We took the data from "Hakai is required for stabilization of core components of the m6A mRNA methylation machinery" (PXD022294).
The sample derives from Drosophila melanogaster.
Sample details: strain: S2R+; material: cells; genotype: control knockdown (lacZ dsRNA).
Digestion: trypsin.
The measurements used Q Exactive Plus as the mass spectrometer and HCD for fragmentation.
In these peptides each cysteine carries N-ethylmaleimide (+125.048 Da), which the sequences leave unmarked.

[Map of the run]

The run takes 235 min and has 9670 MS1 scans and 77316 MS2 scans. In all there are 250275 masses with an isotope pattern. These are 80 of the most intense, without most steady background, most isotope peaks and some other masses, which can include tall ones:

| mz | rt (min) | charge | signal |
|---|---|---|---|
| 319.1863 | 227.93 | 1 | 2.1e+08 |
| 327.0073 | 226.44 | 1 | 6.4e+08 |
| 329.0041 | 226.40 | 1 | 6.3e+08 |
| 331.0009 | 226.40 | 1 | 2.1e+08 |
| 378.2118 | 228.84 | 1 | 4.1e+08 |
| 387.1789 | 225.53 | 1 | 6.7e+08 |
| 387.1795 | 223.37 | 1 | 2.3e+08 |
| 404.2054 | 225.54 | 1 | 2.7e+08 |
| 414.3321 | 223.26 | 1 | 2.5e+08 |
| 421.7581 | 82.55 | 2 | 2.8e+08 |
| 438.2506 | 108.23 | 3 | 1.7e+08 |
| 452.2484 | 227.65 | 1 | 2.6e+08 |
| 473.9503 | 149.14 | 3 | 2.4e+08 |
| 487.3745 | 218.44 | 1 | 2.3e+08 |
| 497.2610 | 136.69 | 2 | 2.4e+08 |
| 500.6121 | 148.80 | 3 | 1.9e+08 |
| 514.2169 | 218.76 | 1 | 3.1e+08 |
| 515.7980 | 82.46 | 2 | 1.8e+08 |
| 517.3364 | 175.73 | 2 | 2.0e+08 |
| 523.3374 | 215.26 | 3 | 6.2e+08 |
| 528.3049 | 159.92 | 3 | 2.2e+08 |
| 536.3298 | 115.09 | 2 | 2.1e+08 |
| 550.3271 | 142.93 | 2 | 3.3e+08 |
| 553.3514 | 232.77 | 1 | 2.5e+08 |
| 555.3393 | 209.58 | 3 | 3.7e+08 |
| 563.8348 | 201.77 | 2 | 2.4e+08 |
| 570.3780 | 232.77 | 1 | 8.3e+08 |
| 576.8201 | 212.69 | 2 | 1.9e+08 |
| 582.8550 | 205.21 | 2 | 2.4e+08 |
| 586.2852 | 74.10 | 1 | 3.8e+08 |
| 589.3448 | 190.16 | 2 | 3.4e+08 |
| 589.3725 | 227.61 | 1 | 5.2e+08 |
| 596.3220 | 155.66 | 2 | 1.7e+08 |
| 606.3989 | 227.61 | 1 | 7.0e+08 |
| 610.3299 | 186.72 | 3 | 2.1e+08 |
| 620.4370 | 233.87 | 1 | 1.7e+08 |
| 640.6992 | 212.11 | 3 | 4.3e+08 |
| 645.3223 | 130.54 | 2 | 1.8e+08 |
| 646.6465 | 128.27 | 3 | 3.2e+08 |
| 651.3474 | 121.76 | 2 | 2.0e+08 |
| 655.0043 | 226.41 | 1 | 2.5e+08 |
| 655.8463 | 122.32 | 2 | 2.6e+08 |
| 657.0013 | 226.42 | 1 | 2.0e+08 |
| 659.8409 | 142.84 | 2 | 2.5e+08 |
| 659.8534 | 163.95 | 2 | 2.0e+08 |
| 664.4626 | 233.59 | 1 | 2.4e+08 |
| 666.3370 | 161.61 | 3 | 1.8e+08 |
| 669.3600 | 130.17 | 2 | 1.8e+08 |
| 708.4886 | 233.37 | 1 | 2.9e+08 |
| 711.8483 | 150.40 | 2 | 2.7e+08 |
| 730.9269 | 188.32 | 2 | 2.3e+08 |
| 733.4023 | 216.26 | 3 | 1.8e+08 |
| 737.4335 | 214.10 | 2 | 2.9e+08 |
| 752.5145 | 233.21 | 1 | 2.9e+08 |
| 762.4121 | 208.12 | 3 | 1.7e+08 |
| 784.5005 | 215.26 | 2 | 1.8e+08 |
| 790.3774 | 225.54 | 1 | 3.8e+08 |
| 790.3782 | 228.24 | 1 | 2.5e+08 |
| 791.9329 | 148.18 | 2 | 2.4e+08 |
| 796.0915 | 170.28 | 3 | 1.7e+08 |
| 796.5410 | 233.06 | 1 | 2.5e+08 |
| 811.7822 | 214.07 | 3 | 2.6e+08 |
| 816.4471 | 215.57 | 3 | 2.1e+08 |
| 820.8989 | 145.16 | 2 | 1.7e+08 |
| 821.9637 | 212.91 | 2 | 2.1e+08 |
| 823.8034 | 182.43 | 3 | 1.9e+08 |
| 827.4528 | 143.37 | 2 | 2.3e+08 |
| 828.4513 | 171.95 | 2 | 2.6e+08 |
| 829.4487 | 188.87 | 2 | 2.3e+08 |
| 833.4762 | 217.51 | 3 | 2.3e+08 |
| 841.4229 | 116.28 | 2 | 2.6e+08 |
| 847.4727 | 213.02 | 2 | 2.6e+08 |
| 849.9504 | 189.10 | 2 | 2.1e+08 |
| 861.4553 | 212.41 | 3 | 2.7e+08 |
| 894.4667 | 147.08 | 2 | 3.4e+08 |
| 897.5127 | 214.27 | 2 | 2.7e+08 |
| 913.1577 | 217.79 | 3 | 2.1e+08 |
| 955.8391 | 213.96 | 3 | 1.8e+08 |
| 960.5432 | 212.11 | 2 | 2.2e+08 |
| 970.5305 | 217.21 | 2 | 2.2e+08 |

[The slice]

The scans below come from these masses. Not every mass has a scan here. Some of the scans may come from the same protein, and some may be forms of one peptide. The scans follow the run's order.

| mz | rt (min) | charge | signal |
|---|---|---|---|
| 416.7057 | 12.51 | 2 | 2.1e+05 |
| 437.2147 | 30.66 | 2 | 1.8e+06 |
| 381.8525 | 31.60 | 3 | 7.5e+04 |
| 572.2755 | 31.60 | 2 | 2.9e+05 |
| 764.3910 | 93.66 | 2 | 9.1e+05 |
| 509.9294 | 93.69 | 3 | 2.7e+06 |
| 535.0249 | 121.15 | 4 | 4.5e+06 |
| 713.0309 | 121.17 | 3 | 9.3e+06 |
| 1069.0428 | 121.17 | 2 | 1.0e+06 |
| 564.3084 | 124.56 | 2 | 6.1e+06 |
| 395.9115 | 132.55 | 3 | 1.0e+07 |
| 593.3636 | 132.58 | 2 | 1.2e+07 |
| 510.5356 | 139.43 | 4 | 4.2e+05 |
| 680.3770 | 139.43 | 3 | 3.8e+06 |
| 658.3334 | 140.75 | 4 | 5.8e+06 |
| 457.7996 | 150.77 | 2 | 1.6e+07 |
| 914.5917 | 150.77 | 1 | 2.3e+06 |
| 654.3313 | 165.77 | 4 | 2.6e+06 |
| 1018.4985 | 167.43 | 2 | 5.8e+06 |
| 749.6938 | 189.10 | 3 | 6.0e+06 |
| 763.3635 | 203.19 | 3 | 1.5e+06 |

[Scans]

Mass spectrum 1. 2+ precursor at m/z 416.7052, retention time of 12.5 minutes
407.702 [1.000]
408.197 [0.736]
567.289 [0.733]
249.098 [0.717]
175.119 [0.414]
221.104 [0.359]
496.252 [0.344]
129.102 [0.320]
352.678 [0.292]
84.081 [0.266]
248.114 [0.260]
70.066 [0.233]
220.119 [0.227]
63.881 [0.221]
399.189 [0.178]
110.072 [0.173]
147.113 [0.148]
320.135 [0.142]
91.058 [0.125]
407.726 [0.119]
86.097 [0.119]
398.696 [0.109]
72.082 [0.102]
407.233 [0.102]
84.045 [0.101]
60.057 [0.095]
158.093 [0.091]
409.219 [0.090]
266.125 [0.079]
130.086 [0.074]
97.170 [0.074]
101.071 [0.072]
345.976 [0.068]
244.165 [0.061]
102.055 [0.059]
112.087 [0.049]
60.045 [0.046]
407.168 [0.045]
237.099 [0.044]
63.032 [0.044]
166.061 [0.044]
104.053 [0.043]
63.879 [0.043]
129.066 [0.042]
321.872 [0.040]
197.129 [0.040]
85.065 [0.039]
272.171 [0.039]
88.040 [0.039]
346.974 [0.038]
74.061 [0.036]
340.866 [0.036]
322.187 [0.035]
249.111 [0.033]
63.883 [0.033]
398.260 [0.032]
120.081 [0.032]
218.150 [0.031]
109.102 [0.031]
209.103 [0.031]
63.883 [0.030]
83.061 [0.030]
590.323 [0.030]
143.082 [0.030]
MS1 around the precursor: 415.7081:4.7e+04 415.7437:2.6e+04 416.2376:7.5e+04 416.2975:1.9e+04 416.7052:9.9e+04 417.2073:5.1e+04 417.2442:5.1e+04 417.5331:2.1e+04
Fragment annotation: {"y1 +R": 175.119, "y2 +F": 322.187, "y3 +S": 409.219, "y4 +S": 496.252, "y5 +A": 567.289, "y6^2 +H": 352.678, "b2 +QH": 266.125, "y1-NH3": 158.093, "b2-H2O": 248.114, "b2-NH3": 249.098, "b3-NH3": 320.135, "b4-NH3": 407.168, "a1": 101.071, "parent-H2O^2": 407.702, "parent-NH3^2": 408.197, "int. HA": 209.103, "imm. S": 60.045, "imm. Q-NH3": 84.045, "imm. H": 110.072, "imm. R-NH3": 112.087, "imm. F": 120.081}
Match: QHASSFR - very high
Source protein: Nuclear pore complex protein Nup133 (Nup133, Q9VCW3)

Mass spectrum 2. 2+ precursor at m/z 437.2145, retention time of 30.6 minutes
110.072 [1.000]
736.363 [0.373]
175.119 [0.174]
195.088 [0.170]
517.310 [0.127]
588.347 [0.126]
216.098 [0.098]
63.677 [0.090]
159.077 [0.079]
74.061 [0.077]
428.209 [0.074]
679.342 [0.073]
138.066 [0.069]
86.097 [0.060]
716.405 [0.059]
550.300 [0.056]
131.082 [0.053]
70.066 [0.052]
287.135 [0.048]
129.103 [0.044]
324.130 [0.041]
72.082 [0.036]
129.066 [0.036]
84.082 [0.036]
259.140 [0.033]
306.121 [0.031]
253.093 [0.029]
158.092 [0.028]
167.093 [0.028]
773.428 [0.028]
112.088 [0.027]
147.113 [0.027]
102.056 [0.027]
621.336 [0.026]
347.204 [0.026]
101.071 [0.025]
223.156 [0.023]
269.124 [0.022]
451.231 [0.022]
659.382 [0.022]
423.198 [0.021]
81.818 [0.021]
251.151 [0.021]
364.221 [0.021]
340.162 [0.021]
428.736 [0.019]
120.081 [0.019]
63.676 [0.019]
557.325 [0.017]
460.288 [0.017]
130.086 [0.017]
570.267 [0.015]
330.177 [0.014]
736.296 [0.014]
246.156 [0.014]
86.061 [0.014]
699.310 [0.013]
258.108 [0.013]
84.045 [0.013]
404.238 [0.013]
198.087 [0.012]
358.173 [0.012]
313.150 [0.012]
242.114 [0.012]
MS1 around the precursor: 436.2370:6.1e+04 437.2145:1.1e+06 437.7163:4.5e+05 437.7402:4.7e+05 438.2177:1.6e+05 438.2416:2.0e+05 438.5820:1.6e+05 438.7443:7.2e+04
Fragment annotation: {"y1 +R": 175.119, "y3 +FE": 451.231, "y4 +V": 550.300, "y5 +E": 679.342, "y6 +G": 736.363, "b2 +HG": 195.088, "b3 +E": 324.130, "b4 +V": 423.198, "b5 +F": 570.267, "b6 +E": 699.310, "y1-NH3": 158.092, "y2-NH3": 287.135, "b3-H2O": 306.121, "a2": 167.093, "parent-H2O^2": 428.209, "imm. V": 72.082, "imm. E-H2O": 84.045, "imm. E": 102.056, "imm. H": 110.072, "imm. R-NH3": 112.088, "imm. F": 120.081}
Match: HGEVFER - very high
Source protein: Nuclear pore complex protein Nup133 (Nup133, Q9VCW3)

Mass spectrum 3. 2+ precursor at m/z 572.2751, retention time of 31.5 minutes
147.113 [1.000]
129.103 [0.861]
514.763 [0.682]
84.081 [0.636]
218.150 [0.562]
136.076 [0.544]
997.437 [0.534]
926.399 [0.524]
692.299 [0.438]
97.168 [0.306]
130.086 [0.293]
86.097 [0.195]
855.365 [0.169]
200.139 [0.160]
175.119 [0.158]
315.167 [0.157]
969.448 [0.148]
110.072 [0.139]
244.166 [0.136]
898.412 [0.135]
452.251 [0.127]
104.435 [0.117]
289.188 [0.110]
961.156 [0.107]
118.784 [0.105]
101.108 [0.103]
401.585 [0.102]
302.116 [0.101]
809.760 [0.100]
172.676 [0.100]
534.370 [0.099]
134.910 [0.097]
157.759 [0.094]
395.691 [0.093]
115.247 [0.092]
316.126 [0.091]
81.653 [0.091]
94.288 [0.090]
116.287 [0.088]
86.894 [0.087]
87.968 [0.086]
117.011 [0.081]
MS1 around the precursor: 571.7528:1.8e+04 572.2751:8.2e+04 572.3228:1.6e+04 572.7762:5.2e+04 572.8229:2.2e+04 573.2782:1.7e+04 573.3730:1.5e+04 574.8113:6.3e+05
Fragment annotation: {"y1 +K": 147.113, "y2 +A": 218.150, "y3 +A": 289.188, "y4 +Y": 452.251, "y8^2": 514.763, "b5": 692.299, "b6 +Y": 855.365, "b7 +A": 926.399, "b8 +A": 997.437, "y1-H2O": 129.103, "y1-NH3": 130.086, "y2-H2O": 200.139, "a7": 898.412, "a8": 969.448, "imm. K-NH3": 84.081, "imm. K": 101.108, "imm. Y": 136.076}
Match: DRQYEYAAK - very high
Source protein: Nuclear pore complex protein Nup133 (Nup133, Q9VCW3)

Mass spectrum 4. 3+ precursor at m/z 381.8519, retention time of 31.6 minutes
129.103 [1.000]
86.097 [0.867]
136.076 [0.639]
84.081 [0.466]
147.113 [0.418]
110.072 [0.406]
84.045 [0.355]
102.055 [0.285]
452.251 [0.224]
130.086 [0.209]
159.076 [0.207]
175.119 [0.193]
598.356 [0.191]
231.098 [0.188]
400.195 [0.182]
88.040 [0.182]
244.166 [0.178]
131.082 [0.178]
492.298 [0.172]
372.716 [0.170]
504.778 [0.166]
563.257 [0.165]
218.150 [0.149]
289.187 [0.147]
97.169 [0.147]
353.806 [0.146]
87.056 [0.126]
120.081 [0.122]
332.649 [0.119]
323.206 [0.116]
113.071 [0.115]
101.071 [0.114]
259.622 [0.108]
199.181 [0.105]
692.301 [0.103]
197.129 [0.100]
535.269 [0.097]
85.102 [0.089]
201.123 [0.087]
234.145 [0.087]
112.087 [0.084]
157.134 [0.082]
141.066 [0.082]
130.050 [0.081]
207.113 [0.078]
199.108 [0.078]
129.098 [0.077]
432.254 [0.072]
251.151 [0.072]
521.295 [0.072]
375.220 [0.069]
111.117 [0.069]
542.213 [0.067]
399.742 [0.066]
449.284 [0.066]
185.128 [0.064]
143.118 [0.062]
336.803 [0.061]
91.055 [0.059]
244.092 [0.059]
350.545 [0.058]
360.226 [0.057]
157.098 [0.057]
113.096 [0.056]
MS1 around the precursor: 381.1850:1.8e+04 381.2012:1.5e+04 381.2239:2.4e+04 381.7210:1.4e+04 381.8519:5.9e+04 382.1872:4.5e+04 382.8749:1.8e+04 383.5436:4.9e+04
The same neutral mass as scan 3, in a different charge state and at about the same time. The peaks in common include scan 3's b5, y1, y2, y3 and y4.
Fragment annotation: {"y1 +K": 147.113, "y2 +A": 218.150, "y3 +A": 289.187, "y4 +Y": 452.251, "b3 +DRQ": 400.195, "b4 +Y": 563.257, "b5 +E": 692.301, "y1-H2O": 129.103, "y1-NH3": 130.086, "y2-NH3": 201.123, "a1": 88.040, "imm. E-H2O": 84.045, "imm. K-NH3": 84.081, "imm. Q": 101.071, "imm. E": 102.055, "imm. R-NH3": 112.087, "imm. Y": 136.076}
Match: DRQYEYAAK - very high
Source protein: Nuclear pore complex protein Nup133 (Nup133, Q9VCW3)

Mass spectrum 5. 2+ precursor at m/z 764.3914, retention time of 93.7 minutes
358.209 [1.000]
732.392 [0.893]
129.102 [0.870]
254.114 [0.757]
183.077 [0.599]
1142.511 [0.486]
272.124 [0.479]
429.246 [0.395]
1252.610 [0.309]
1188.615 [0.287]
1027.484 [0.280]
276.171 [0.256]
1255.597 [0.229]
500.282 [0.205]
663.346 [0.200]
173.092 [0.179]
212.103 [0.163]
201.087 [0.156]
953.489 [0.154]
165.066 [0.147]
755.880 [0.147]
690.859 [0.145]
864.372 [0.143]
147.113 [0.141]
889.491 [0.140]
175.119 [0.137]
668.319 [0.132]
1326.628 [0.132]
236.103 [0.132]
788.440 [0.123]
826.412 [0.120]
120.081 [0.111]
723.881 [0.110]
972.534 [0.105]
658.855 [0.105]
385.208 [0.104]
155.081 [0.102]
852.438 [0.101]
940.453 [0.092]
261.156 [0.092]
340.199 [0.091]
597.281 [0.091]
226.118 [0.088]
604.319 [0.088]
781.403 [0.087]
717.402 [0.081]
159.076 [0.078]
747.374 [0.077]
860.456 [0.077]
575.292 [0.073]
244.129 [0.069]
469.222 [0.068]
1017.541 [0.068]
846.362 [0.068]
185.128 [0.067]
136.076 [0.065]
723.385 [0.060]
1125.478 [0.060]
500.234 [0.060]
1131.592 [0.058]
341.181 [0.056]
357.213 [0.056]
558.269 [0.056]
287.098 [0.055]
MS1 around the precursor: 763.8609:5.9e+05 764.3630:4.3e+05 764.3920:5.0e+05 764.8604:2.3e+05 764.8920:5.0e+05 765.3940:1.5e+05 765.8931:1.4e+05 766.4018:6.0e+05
Fragment annotation: {"y1 +R": 175.119, "y3 +FM(+15.99)": 469.222, "y4 +Q": 597.281, "y5 +A": 668.319, "y6 +L": 781.403, "y7 +A": 852.438, "y8 +T": 953.489, "y11 +GNQ": 1252.610, "y12^2 +K": 690.859, "b2 +FK": 276.171, "b5 +GNQ": 575.292, "b7 +TA": 747.374, "b8 +L": 860.456, "y5-CH4SO": 604.319, "y6-CH4SO": 717.402, "y7-CH4SO": 788.440, "y8-CH4SO": 889.491, "y9-CH4SO": 1017.541, "y10-CH4SO": 1131.592, "y12-CH4SO^2": 658.855, "b5-NH3": 558.269, "b11-H2O": 1188.615, "parent-CH4SO^2": 732.392, "parent-NH3^2": 755.880, "imm. F": 120.081}
Match: FKGNQTALAQFM(+15.99)R - very high
Source protein: Nuclear pore complex protein Nup133 (Nup133, Q9VCW3)

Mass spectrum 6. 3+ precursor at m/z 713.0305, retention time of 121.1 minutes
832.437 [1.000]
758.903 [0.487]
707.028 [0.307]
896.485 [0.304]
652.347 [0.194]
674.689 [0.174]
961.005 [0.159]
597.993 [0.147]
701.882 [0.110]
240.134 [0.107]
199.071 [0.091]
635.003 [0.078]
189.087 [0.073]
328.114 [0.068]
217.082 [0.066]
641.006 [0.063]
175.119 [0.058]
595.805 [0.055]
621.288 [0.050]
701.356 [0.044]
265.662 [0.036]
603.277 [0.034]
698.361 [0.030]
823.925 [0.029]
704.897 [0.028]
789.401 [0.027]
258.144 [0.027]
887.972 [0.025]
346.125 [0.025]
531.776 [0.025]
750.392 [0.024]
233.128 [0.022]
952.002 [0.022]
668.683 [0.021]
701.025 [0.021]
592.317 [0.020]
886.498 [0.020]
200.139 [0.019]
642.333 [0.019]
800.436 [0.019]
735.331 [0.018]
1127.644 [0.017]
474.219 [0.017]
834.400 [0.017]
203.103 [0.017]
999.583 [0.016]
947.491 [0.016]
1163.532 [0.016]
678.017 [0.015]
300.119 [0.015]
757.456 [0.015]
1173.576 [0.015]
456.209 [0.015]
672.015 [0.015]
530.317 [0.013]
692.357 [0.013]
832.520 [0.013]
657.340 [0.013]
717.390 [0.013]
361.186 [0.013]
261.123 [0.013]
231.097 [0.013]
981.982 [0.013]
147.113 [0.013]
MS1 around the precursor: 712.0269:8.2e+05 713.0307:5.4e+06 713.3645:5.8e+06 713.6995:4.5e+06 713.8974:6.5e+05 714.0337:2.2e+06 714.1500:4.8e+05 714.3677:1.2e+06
Fragment annotation: {"y1 +R": 175.119, "y4 +AQR": 530.317, "y4^2": 265.662, "y8^2": 531.776, "y9^2 +Q": 595.805, "y10^2 +L": 652.347, "y11^2 +V": 701.882, "y12^2 +N": 758.903, "y13^2 +F": 832.437, "y14^2 +K": 896.485, "y14^3": 597.993, "y15^2 +E": 961.005, "y15^3": 641.006, "y16^3 +T": 674.689, "b2 +DT": 217.082, "b3 +E": 346.125, "b4 +K": 474.219, "b5 +F": 621.288, "b6 +N": 735.331, "b7 +V": 834.400, "b8 +L": 947.491, "b16^2": 981.982, "y5-NH3": 642.333, "y6-NH3": 789.401, "y9-NH3": 1173.576, "y12-NH3^2": 750.392, "y13-NH3^2": 823.925, "y14-NH3^2": 887.972, "y15-H2O^2": 952.002, "b2-H2O": 199.071, "b3-H2O": 328.114, "b4-H2O": 456.209, "b5-H2O": 603.277, "a2": 189.087, "parent-H2O^3": 707.028, "int. TE-CO": 203.103, "int. TE": 231.097, "int. EK-H2O": 240.134, "int. EK": 258.144, "int. FNV": 361.186}
Match: DTEKFNVLQQQFEAQRR - very high
Source protein: Nuclear pore complex protein Nup133 (Nup133, Q9VCW3)

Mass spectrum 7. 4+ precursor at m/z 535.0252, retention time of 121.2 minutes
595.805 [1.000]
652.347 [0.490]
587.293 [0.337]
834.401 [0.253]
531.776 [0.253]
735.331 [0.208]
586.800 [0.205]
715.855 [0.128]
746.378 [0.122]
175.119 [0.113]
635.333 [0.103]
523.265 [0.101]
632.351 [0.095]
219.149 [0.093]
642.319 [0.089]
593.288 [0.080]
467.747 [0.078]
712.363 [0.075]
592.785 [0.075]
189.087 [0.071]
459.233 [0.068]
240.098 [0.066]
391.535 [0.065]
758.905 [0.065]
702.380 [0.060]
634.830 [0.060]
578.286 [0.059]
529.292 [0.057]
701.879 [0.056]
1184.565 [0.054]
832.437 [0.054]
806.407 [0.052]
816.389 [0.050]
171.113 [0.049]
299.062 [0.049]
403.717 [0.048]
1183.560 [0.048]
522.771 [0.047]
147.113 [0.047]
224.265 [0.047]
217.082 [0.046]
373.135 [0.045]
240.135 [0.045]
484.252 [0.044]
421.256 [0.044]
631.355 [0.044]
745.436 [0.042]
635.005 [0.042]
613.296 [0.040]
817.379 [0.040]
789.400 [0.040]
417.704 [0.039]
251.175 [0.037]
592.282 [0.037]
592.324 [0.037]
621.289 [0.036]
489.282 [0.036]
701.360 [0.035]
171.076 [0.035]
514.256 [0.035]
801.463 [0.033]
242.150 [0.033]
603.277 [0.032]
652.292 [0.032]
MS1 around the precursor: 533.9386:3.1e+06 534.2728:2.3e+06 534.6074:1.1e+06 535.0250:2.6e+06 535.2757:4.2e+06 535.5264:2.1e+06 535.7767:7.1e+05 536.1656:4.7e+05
Same neutral mass as scan 6, at another charge and at about the same time. Recurring here: scan 6's b7, y1, y8^2, y9^2, y10^2, y11^2, y12^2 and y13^2.
Fragment annotation: {"y1 +R": 175.119, "y6^2": 403.717, "y7^2 +Q": 467.747, "y8^2 +Q": 531.776, "y9^2 +Q": 595.805, "y10^2 +L": 652.347, "y11^2 +V": 701.879, "y12^2 +N": 758.905, "y13^2 +F": 832.437, "b2 +DT": 217.082, "b5 +EKF": 621.289, "b6 +N": 735.331, "b7 +V": 834.401, "b7^2": 417.704, "y6-NH3": 789.400, "y7-NH3^2": 459.233, "y8-H2O^2": 522.771, "y8-NH3^2": 523.265, "y9-H2O^2": 586.800, "y9-NH3^2": 587.293, "b5-H2O": 603.277, "b7-H2O": 816.389, "b7-NH3": 817.379, "a2": 189.087, "a7": 806.407, "int. LQ": 242.150, "int. KFNV": 489.282, "y11^2 isotope": 702.380}
Match: DTEKFNVLQQQFEAQRR - very high
Source protein: Nuclear pore complex protein Nup133 (Nup133, Q9VCW3)
Another precursor seems to contribute: GLFVDEQVVEHAEK/3 at m/z 533.94, with y1 147.113, b2 171.113, y4 484.252, y5 613.296, y6 712.363, y10 1183.560

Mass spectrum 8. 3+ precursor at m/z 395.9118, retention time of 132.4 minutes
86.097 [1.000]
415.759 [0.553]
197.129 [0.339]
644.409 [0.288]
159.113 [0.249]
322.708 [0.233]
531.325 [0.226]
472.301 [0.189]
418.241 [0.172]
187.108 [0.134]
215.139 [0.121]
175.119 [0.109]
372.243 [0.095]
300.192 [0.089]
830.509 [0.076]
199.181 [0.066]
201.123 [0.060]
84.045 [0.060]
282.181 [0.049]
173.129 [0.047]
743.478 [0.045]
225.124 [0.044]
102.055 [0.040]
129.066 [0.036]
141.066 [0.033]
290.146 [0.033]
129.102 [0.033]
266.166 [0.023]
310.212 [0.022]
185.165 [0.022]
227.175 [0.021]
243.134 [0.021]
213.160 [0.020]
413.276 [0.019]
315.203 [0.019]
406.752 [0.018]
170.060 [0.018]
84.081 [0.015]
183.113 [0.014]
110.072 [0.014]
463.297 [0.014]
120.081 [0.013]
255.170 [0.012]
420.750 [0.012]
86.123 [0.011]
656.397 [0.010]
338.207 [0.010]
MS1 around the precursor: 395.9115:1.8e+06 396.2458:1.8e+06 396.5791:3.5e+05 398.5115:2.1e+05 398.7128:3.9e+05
Fragment annotation: {"y1 +R": 175.119, "y2 +D": 290.146, "y3 +K": 418.241, "y4 +I": 531.325, "y4^2": 266.166, "y5 +L": 644.409, "y5^2": 322.708, "y6 +V": 743.478, "y6^2": 372.243, "y7 +S": 830.509, "y7^2": 415.759, "y8^2 +I": 472.301, "y8^3": 315.203, "b2 +EL": 243.134, "y7-H2O^2": 406.752, "y8-H2O^2": 463.297, "b2-H2O": 225.124, "b3-H2O": 338.207, "a1": 102.055, "a2": 215.139, "int. SV-CO": 159.113, "int. IS-CO": 173.129, "int. IS-H2O": 183.113, "int. VL-CO": 185.165, "int. SV": 187.108, "int. LI-CO": 199.181, "int. IS": 201.123, "int. VL": 213.160, "int. LI": 227.175, "int. ISV-H2O": 282.181, "int. ISV": 300.192, "int. LISV": 413.276, "imm. E-H2O": 84.045, "imm. K-NH3": 84.081, "imm. L/I": 86.097}
Match: ELISVLIKDR - very high
Source protein: Nuclear pore complex protein Nup133 (Nup133, Q9VCW3)

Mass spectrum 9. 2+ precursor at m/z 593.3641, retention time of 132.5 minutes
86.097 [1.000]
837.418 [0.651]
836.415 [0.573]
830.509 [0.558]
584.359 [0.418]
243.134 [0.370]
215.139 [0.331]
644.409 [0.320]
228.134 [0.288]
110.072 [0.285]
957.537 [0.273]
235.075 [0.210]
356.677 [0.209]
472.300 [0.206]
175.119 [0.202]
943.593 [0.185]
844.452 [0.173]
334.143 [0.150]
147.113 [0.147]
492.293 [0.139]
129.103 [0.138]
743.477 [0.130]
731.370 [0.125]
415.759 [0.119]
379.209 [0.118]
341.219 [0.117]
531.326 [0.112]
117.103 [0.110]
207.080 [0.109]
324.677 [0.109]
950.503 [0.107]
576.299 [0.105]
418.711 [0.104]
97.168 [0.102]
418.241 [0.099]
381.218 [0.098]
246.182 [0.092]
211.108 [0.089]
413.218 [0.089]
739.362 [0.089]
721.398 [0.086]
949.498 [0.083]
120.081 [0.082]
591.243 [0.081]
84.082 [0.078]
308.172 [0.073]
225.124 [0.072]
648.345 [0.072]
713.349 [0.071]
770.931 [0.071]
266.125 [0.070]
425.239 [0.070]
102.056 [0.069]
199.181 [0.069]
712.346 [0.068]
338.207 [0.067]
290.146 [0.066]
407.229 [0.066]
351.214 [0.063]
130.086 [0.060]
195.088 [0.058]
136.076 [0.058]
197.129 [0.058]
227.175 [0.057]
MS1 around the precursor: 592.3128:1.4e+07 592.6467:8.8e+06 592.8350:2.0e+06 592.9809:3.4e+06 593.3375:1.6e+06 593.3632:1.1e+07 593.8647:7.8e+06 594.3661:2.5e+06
Same neutral mass as scan 8, at another charge and at about the same time. The peaks in common include that scan's y2, y3, y4, y5, y6, y7, y7^2 and y8^2.
Fragment annotation: {"y1 +R": 175.119, "y2 +D": 290.146, "y3 +K": 418.241, "y4 +I": 531.326, "y5 +L": 644.409, "y6 +V": 743.477, "y7 +S": 830.509, "y7^2": 415.759, "y8 +I": 943.593, "y8^2": 472.300, "b2 +EL": 243.134, "b2-H2O": 225.124, "b3-H2O": 338.207, "b4-H2O": 425.239, "a1": 102.056, "a2": 215.139, "parent-H2O^2": 584.359, "int. LI-CO": 199.181, "int. LI": 227.175, "imm. K-NH3": 84.082, "imm. L/I": 86.097}
Match: ELISVLIKDR - very high
Source protein: Nuclear pore complex protein Nup133 (Nup133, Q9VCW3)
Another precursor seems to contribute: VQLLELANER/2 at m/z 592.84, with b2 228.134, b3 341.219, y6 731.370, y7 844.452, y8 957.537

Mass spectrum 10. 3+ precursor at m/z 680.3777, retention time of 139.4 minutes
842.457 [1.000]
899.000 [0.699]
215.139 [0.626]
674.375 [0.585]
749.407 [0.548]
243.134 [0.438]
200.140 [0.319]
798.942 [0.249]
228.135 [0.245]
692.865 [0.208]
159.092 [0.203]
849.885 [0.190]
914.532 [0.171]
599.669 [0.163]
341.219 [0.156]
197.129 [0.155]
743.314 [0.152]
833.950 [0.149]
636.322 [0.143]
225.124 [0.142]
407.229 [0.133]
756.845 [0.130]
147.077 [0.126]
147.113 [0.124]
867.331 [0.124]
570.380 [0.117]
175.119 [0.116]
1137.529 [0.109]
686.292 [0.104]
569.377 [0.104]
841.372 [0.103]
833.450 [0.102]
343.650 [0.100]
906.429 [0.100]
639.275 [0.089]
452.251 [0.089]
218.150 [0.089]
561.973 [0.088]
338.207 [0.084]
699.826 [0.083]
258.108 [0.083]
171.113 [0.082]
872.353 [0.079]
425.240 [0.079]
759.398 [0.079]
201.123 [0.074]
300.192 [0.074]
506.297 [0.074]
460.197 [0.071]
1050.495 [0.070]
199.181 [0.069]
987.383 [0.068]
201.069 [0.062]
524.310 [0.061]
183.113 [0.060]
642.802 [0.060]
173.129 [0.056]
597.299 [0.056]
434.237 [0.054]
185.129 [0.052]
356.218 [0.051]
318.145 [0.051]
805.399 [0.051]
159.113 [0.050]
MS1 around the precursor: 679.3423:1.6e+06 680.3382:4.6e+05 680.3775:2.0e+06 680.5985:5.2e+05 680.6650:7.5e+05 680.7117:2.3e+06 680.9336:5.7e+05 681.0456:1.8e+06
Compared with scan 9, this peptide measures about 853.40 Da heavier. Recurring here: that scan's b2. Shifted by that mass, divided by the ion's charge: that scan's y7^2 to 842.457 (y14^2 here), y8^2 to 899.000 (y15^2 here).
Fragment annotation: {"y1 +K": 147.113, "y2 +A": 218.150, "y4 +YA": 452.251, "y10^2": 636.322, "y11^2 +I": 692.865, "y12^2 +L": 749.407, "y13^2 +V": 798.942, "y14^2 +S": 842.457, "y14^3": 561.973, "y15^2 +I": 899.000, "y15^3": 599.669, "b2 +EL": 243.134, "b3 +I": 356.218, "y2-H2O": 200.140, "y2-NH3": 201.123, "y14-H2O^2": 833.450, "y14-NH3^2": 833.950, "b2-H2O": 225.124, "b3-H2O": 338.207, "b4-H2O": 425.240, "b5-H2O": 524.310, "a2": 215.139, "parent-H2O^3": 674.375, "int. ISV": 300.192}
Match: ELISVLIKDRQYEYAAK - very high
Source protein: Nuclear pore complex protein Nup133 (Nup133, Q9VCW3)
Another precursor seems to contribute: NLIWNNFSGSTHAYTTGR/3 at m/z 680.33, with y1 175.119, b2 228.135, b3 341.219, y4 434.237, y5 597.299, y7 805.399, y10 1050.495, y11 1137.529

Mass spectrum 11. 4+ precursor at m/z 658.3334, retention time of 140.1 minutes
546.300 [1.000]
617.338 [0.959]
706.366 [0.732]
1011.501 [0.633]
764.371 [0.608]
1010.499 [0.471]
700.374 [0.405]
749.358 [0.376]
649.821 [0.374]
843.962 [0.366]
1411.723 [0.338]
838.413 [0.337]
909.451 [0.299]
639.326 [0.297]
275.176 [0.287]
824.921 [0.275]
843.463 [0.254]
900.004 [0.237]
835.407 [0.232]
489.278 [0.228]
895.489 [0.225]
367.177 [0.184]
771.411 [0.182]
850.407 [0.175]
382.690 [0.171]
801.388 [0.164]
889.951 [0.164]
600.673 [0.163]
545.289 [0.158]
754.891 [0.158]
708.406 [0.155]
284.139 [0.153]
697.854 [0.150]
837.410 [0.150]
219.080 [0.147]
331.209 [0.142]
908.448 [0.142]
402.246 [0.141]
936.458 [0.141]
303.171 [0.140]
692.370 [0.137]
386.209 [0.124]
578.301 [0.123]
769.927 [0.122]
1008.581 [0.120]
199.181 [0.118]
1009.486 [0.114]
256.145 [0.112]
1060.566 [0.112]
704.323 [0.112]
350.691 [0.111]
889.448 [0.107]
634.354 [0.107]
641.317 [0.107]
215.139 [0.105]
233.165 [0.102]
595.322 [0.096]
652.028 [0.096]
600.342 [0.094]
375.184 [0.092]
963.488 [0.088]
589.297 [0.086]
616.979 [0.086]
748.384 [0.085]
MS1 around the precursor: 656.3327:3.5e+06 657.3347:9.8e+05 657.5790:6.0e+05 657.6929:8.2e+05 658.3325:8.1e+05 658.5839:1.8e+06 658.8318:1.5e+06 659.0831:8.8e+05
Fragment annotation: {"y3 +GVR": 331.209, "y4 +A": 402.246, "y5 +S": 489.278, "y6 +G": 546.300, "y7 +A": 617.338, "y8 +M(+15.99)": 764.371, "y8^2": 382.690, "y9 +A": 835.407, "y10 +T": 936.458, "b5": 595.322, "b6 +L": 708.406, "b11^2": 649.821, "b12 +L": 1411.723, "b12^2": 706.366, "b13^2 +P": 754.891, "y8-CH4SO": 700.374, "y8-CH4SO^2": 350.691, "y9-CH4SO": 771.411, "y19-H2O^2": 1009.486, "b12-NH3^2": 697.854, "b15-H2O^2": 889.448, "int. AM(+15.99)": 219.080, "int. PW-CO": 256.145, "int. PW": 284.139, "int. PSYENL": 704.323, "b15-H2O^2 isotope": 889.951}
Match: LSHEKLPSYENLPWTAM(+15.99)AGSAGVR - very high
Source protein: Nuclear pore complex protein Nup133 (Nup133, Q9VCW3)

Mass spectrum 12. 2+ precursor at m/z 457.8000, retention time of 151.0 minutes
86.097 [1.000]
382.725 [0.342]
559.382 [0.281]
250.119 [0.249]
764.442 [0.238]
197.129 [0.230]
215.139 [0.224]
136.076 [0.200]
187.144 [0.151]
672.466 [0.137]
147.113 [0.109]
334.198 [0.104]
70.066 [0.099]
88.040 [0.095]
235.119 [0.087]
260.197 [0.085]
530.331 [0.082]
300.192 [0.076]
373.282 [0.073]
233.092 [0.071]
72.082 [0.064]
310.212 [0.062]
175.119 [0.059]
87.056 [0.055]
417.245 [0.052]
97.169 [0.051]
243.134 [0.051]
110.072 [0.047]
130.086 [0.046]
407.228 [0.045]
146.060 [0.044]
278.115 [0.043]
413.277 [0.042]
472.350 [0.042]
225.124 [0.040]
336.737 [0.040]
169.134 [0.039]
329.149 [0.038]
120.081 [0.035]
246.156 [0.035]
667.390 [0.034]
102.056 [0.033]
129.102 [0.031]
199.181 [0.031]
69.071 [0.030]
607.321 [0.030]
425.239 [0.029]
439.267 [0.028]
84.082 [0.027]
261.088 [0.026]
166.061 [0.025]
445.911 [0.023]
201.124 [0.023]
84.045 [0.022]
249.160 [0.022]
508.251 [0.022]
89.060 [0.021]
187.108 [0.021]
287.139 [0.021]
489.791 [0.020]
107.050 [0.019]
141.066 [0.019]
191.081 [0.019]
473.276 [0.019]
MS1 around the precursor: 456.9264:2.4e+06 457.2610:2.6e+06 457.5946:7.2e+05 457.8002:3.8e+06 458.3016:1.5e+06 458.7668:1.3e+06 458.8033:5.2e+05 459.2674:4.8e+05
Against scan 8, the neutral mass is about 271.13 Da lighter. Shared peaks include scan 8's b2. Shifted by that mass: scan 8's y3 to 147.113 (y1 here), y4 to 260.197 (y2 here), y5 to 373.282 (y3 here), y6 to 472.350 (y4 here), y7 to 559.382 (y5 here).
Fragment annotation: {"y1 +K": 147.113, "y2 +I": 260.197, "y3 +L": 373.282, "y4 +V": 472.350, "y5 +S": 559.382, "y6 +I": 672.466, "y6^2": 336.737, "b2 +EL": 243.134, "y1-H2O": 129.102, "y1-NH3": 130.086, "b2-H2O": 225.124, "b4-H2O": 425.239, "a1": 102.056, "a2": 215.139, "int. SV": 187.108, "int. IS": 201.124, "int. ISV": 300.192, "int. LISV": 413.277, "imm. V": 72.082, "imm. E-H2O": 84.045, "imm. K-NH3": 84.082, "imm. L/I": 86.097}
Match: ELISVLIK - very high
Source protein: Nuclear pore complex protein Nup133 (Nup133, Q9VCW3)
Another precursor seems to contribute: NYITIPHILER/3 at m/z 456.93, with y1 175.119, b2 278.115, y3 417.245, y4 530.331, y5 667.390, y6 764.442

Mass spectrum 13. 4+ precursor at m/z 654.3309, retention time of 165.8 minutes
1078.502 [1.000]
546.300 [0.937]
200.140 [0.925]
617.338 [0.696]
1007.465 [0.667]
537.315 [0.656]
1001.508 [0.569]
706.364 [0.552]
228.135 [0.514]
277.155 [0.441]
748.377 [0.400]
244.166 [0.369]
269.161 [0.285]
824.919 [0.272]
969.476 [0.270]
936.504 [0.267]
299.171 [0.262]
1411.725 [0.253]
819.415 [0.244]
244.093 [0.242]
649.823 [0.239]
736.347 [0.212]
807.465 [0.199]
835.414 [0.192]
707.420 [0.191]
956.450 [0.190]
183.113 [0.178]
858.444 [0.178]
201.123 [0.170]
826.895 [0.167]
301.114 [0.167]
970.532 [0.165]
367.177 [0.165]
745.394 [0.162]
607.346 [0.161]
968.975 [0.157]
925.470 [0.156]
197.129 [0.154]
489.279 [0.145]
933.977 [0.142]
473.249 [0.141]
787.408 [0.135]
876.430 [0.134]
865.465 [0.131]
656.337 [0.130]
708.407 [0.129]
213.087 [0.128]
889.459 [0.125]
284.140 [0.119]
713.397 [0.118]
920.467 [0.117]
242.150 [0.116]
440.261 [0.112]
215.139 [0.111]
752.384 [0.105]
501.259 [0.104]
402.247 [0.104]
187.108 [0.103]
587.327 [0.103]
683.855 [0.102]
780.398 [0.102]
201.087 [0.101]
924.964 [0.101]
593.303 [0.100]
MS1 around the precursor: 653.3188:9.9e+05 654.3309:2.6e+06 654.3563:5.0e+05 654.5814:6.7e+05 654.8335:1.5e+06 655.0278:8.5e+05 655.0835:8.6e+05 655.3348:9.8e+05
Compared with scan 11, this peptide measures about 16.01 Da lighter. Shared peaks include scan 11's b6, b11^2, b12, b12^2, y4, y5, y6 and y7. Shifted by that mass: scan 11's y8 to 748.377, y9 to 819.415, y10 to 920.467.
Fragment annotation: {"y4": 402.247, "y5 +S": 489.279, "y6 +G": 546.300, "y7 +A": 617.338, "y8 +M": 748.377, "y9 +A": 819.415, "y10 +T": 920.467, "b2 +LS": 201.123, "b6": 708.407, "b7^3 +P": 269.161, "b11^2": 649.823, "b12 +L": 1411.725, "b12^2": 706.364, "b16^2": 933.977, "y12-H2O^2": 593.303, "y19-H2O^2": 1001.508, "b2-H2O": 183.113, "b15-H2O^2": 889.459, "b16-H2O^2": 924.964, "b16-NH3^2": 925.470, "int. AGV": 228.135}
Match: LSHEKLPSYENLPWTAMAGSAGVR - very high
Source protein: Nuclear pore complex protein Nup133 (Nup133, Q9VCW3)

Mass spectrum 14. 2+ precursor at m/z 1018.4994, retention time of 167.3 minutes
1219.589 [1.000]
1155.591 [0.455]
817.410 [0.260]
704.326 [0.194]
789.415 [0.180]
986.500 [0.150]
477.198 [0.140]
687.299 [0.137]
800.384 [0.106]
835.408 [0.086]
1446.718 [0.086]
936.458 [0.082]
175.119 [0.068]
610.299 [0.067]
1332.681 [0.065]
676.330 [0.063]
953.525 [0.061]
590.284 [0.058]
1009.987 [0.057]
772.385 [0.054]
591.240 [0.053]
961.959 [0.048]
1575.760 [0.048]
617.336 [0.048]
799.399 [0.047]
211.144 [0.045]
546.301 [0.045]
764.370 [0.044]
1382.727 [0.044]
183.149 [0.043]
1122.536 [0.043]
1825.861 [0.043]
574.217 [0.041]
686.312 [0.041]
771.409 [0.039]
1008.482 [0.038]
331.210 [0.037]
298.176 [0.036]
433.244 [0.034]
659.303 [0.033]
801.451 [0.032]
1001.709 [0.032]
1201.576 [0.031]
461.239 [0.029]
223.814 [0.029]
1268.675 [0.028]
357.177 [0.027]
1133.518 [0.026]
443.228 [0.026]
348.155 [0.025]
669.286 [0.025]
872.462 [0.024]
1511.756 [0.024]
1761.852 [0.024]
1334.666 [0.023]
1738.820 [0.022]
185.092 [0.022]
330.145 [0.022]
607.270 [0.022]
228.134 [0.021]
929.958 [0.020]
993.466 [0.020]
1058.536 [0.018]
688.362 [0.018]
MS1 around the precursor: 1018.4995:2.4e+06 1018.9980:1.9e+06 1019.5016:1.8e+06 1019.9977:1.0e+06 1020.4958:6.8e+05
Relative to scan 11, this peptide measures about 594.32 Da lighter. Shared peaks include that scan's y3, y6, y7, y8, y9 and y10. Shifted by that mass: scan 11's b12 to 817.410 (b7 here).
Fragment annotation: {"y1 +R": 175.119, "y3 +GV": 331.210, "y6 +GSA": 546.301, "y7 +A": 617.336, "y8 +M(+15.99)": 764.370, "y9 +A": 835.408, "y10 +T": 936.458, "y11 +W": 1122.536, "y12 +P": 1219.589, "y12^2": 610.299, "y13 +L": 1332.681, "y14 +N": 1446.718, "y15 +E": 1575.760, "y16 +Y": 1738.820, "y17 +S": 1825.861, "y18^2 +P": 961.959, "b2 +LP": 211.144, "b3 +S": 298.176, "b4 +Y": 461.239, "b5 +E": 590.284, "b6 +N": 704.326, "b7 +L": 817.410, "y9-CH4SO": 771.409, "y10-CH4SO": 872.462, "y11-CH4SO": 1058.536, "y12-CH4SO": 1155.591, "y13-CH4SO": 1268.675, "y14-CH4SO": 1382.727, "y15-CH4SO": 1511.756, "y17-CH4SO": 1761.852, "y18-CH4SO^2": 929.958, "b4-H2O": 443.228, "b6-H2O": 686.312, "b6-NH3": 687.299, "b7-H2O": 799.399, "b7-NH3": 800.384, "a2": 183.149, "a4": 433.244, "a6": 676.330, "a7": 789.415, "parent-CH4SO^2": 986.500, "parent-NH3^2": 1009.987, "int. PS": 185.092, "int. NL": 228.134, "int. PSY-H2O": 330.145, "int. PSY": 348.155, "int. ENL": 357.177, "int. PSYE": 477.198, "int. PSYEN": 591.240}
Match: LPSYENLPWTAM(+15.99)AGSAGVR - very high
Source protein: Nuclear pore complex protein Nup133 (Nup133, Q9VCW3)

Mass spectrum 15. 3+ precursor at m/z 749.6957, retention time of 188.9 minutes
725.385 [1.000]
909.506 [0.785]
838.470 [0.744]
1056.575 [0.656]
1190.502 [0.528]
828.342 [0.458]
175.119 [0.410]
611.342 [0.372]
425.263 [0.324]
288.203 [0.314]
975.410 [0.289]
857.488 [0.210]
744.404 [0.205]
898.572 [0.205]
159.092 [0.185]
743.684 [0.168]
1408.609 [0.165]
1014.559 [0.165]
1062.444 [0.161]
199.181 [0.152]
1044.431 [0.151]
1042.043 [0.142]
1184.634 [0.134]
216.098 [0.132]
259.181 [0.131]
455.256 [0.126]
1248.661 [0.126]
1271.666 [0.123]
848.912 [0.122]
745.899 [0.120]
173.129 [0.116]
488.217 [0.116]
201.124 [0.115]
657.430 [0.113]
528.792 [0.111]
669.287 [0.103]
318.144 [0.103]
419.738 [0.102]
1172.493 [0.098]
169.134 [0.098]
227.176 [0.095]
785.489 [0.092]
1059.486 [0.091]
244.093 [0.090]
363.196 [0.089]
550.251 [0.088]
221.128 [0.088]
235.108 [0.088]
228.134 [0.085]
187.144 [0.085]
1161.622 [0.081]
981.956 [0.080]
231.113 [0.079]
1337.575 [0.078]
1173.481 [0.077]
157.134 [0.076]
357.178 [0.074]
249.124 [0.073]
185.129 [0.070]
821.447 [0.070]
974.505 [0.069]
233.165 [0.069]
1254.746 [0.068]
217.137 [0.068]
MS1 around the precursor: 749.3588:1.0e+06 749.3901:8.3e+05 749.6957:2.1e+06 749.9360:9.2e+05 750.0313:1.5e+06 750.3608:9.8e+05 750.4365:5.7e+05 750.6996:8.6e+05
Fragment annotation: {"y1 +R": 175.119, "y2 +L": 288.203, "y3 +H": 425.263, "y4 +W": 611.342, "y5 +N": 725.385, "y5^2": 363.196, "y6 +I": 838.470, "y6^2": 419.738, "y7 +A": 909.506, "y7^2": 455.256, "y8 +F": 1056.575, "y8^2": 528.792, "y9 +Q": 1184.634, "y10 +S": 1271.666, "y13^2 +YDF": 848.912, "y16^2 +YEE": 1059.486, "b4": 550.251, "b6 +YD": 828.342, "b7 +F": 975.410, "b8 +S": 1062.444, "b9 +Q": 1190.502, "b10 +F": 1337.575, "b10^2": 669.287, "b11 +A": 1408.609, "y6-NH3": 821.447, "b8-H2O": 1044.431, "b9-H2O": 1172.493, "b9-NH3": 1173.481, "parent-NH3^3": 743.684, "int. AI-CO": 157.134, "int. AI": 185.129, "int. SQ": 216.098, "int. IN": 228.134, "int. FS": 235.108, "imm. W": 159.092}
Match: KYEEYDFSQFAINWHLR via the M+1 peak - very high
Source protein: Nuclear pore complex protein Nup133 (Nup133, Q9VCW3)

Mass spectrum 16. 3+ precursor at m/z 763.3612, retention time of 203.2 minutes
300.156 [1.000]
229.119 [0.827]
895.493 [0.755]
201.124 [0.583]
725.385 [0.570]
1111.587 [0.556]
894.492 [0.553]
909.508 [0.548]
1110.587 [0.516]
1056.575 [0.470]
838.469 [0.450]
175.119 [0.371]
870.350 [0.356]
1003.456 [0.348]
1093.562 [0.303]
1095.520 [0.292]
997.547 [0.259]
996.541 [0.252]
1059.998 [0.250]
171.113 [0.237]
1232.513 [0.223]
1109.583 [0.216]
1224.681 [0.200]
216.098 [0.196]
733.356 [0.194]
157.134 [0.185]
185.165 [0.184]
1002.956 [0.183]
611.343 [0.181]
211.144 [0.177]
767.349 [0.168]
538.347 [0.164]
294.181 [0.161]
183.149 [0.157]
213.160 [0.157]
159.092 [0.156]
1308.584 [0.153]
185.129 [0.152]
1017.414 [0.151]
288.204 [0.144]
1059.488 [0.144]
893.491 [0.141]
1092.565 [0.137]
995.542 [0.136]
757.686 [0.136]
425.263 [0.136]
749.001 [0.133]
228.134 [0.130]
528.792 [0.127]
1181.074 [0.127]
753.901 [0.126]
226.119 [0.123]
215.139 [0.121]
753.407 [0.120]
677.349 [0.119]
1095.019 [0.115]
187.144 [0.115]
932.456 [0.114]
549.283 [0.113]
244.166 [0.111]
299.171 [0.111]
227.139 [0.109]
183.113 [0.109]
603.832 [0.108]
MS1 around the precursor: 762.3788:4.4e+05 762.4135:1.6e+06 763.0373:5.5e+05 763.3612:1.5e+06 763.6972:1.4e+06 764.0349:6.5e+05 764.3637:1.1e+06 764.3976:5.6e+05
Fragment annotation: {"y1 +R": 175.119, "y2 +L": 288.204, "y3 +H": 425.263, "y4 +W": 611.343, "y5 +N": 725.385, "y6 +I": 838.469, "y7 +A": 909.508, "y8 +F": 1056.575, "y8^2": 528.792, "y16^2": 1059.488, "b1 +(+42.01)-K": 171.113, "b6": 870.350, "b7 +F": 1017.414, "b9 +SQ": 1232.513, "parent-NH3^3": 757.686, "int. AIN": 299.171, "imm. W": 159.092, "y16^2 isotope": 1059.998}
Match: (+42.01)-KYEEYDFSQFAINWHLR - high
Source protein: Nuclear pore complex protein Nup133 (Nup133, Q9VCW3)

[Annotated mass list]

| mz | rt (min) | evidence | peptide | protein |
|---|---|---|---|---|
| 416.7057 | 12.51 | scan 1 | QHASSFR | Nup133 |
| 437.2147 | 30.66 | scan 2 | HGEVFER | Nup133 |
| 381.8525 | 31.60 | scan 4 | DRQYEYAAK | Nup133 |
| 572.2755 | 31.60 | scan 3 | DRQYEYAAK | Nup133 |
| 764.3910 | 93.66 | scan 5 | FKGNQTALAQFM(+15.99)R | Nup133 |
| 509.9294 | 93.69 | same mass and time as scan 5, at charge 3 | FKGNQTALAQFM(+15.99)R | Nup133 |
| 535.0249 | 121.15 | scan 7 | DTEKFNVLQQQFEAQRR | Nup133 |
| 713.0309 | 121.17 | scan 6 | DTEKFNVLQQQFEAQRR | Nup133 |
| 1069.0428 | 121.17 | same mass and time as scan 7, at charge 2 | DTEKFNVLQQQFEAQRR | Nup133 |
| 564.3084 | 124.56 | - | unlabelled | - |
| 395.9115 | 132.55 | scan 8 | ELISVLIKDR | Nup133 |
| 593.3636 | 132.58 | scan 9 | ELISVLIKDR | Nup133 |
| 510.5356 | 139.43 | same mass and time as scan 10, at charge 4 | ELISVLIKDRQYEYAAK | Nup133 |
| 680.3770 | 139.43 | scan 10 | ELISVLIKDRQYEYAAK | Nup133 |
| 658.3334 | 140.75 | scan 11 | LSHEKLPSYENLPWTAM(+15.99)AGSAGVR | Nup133 |
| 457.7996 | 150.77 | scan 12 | ELISVLIK | Nup133 |
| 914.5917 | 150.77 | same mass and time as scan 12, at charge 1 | ELISVLIK | Nup133 |
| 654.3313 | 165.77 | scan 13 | LSHEKLPSYENLPWTAMAGSAGVR | Nup133 |
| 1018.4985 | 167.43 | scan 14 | LPSYENLPWTAM(+15.99)AGSAGVR | Nup133 |
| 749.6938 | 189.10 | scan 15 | KYEEYDFSQFAINWHLR via the M+1 peak | Nup133 |
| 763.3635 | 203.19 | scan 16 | (+42.01)-KYEEYDFSQFAINWHLR | Nup133 |

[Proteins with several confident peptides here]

- Scans 1, 2, 3, 4, 5, 6, 7, 8, 9, 10, 11, 12, 13, 14, 15 and 16: 11 peptides of Nuclear pore complex protein Nup133 (Nup133, Q9VCW3). These scans cover residues 792-822, 873-906, 936-952 and 956-975 of its 1200 residues.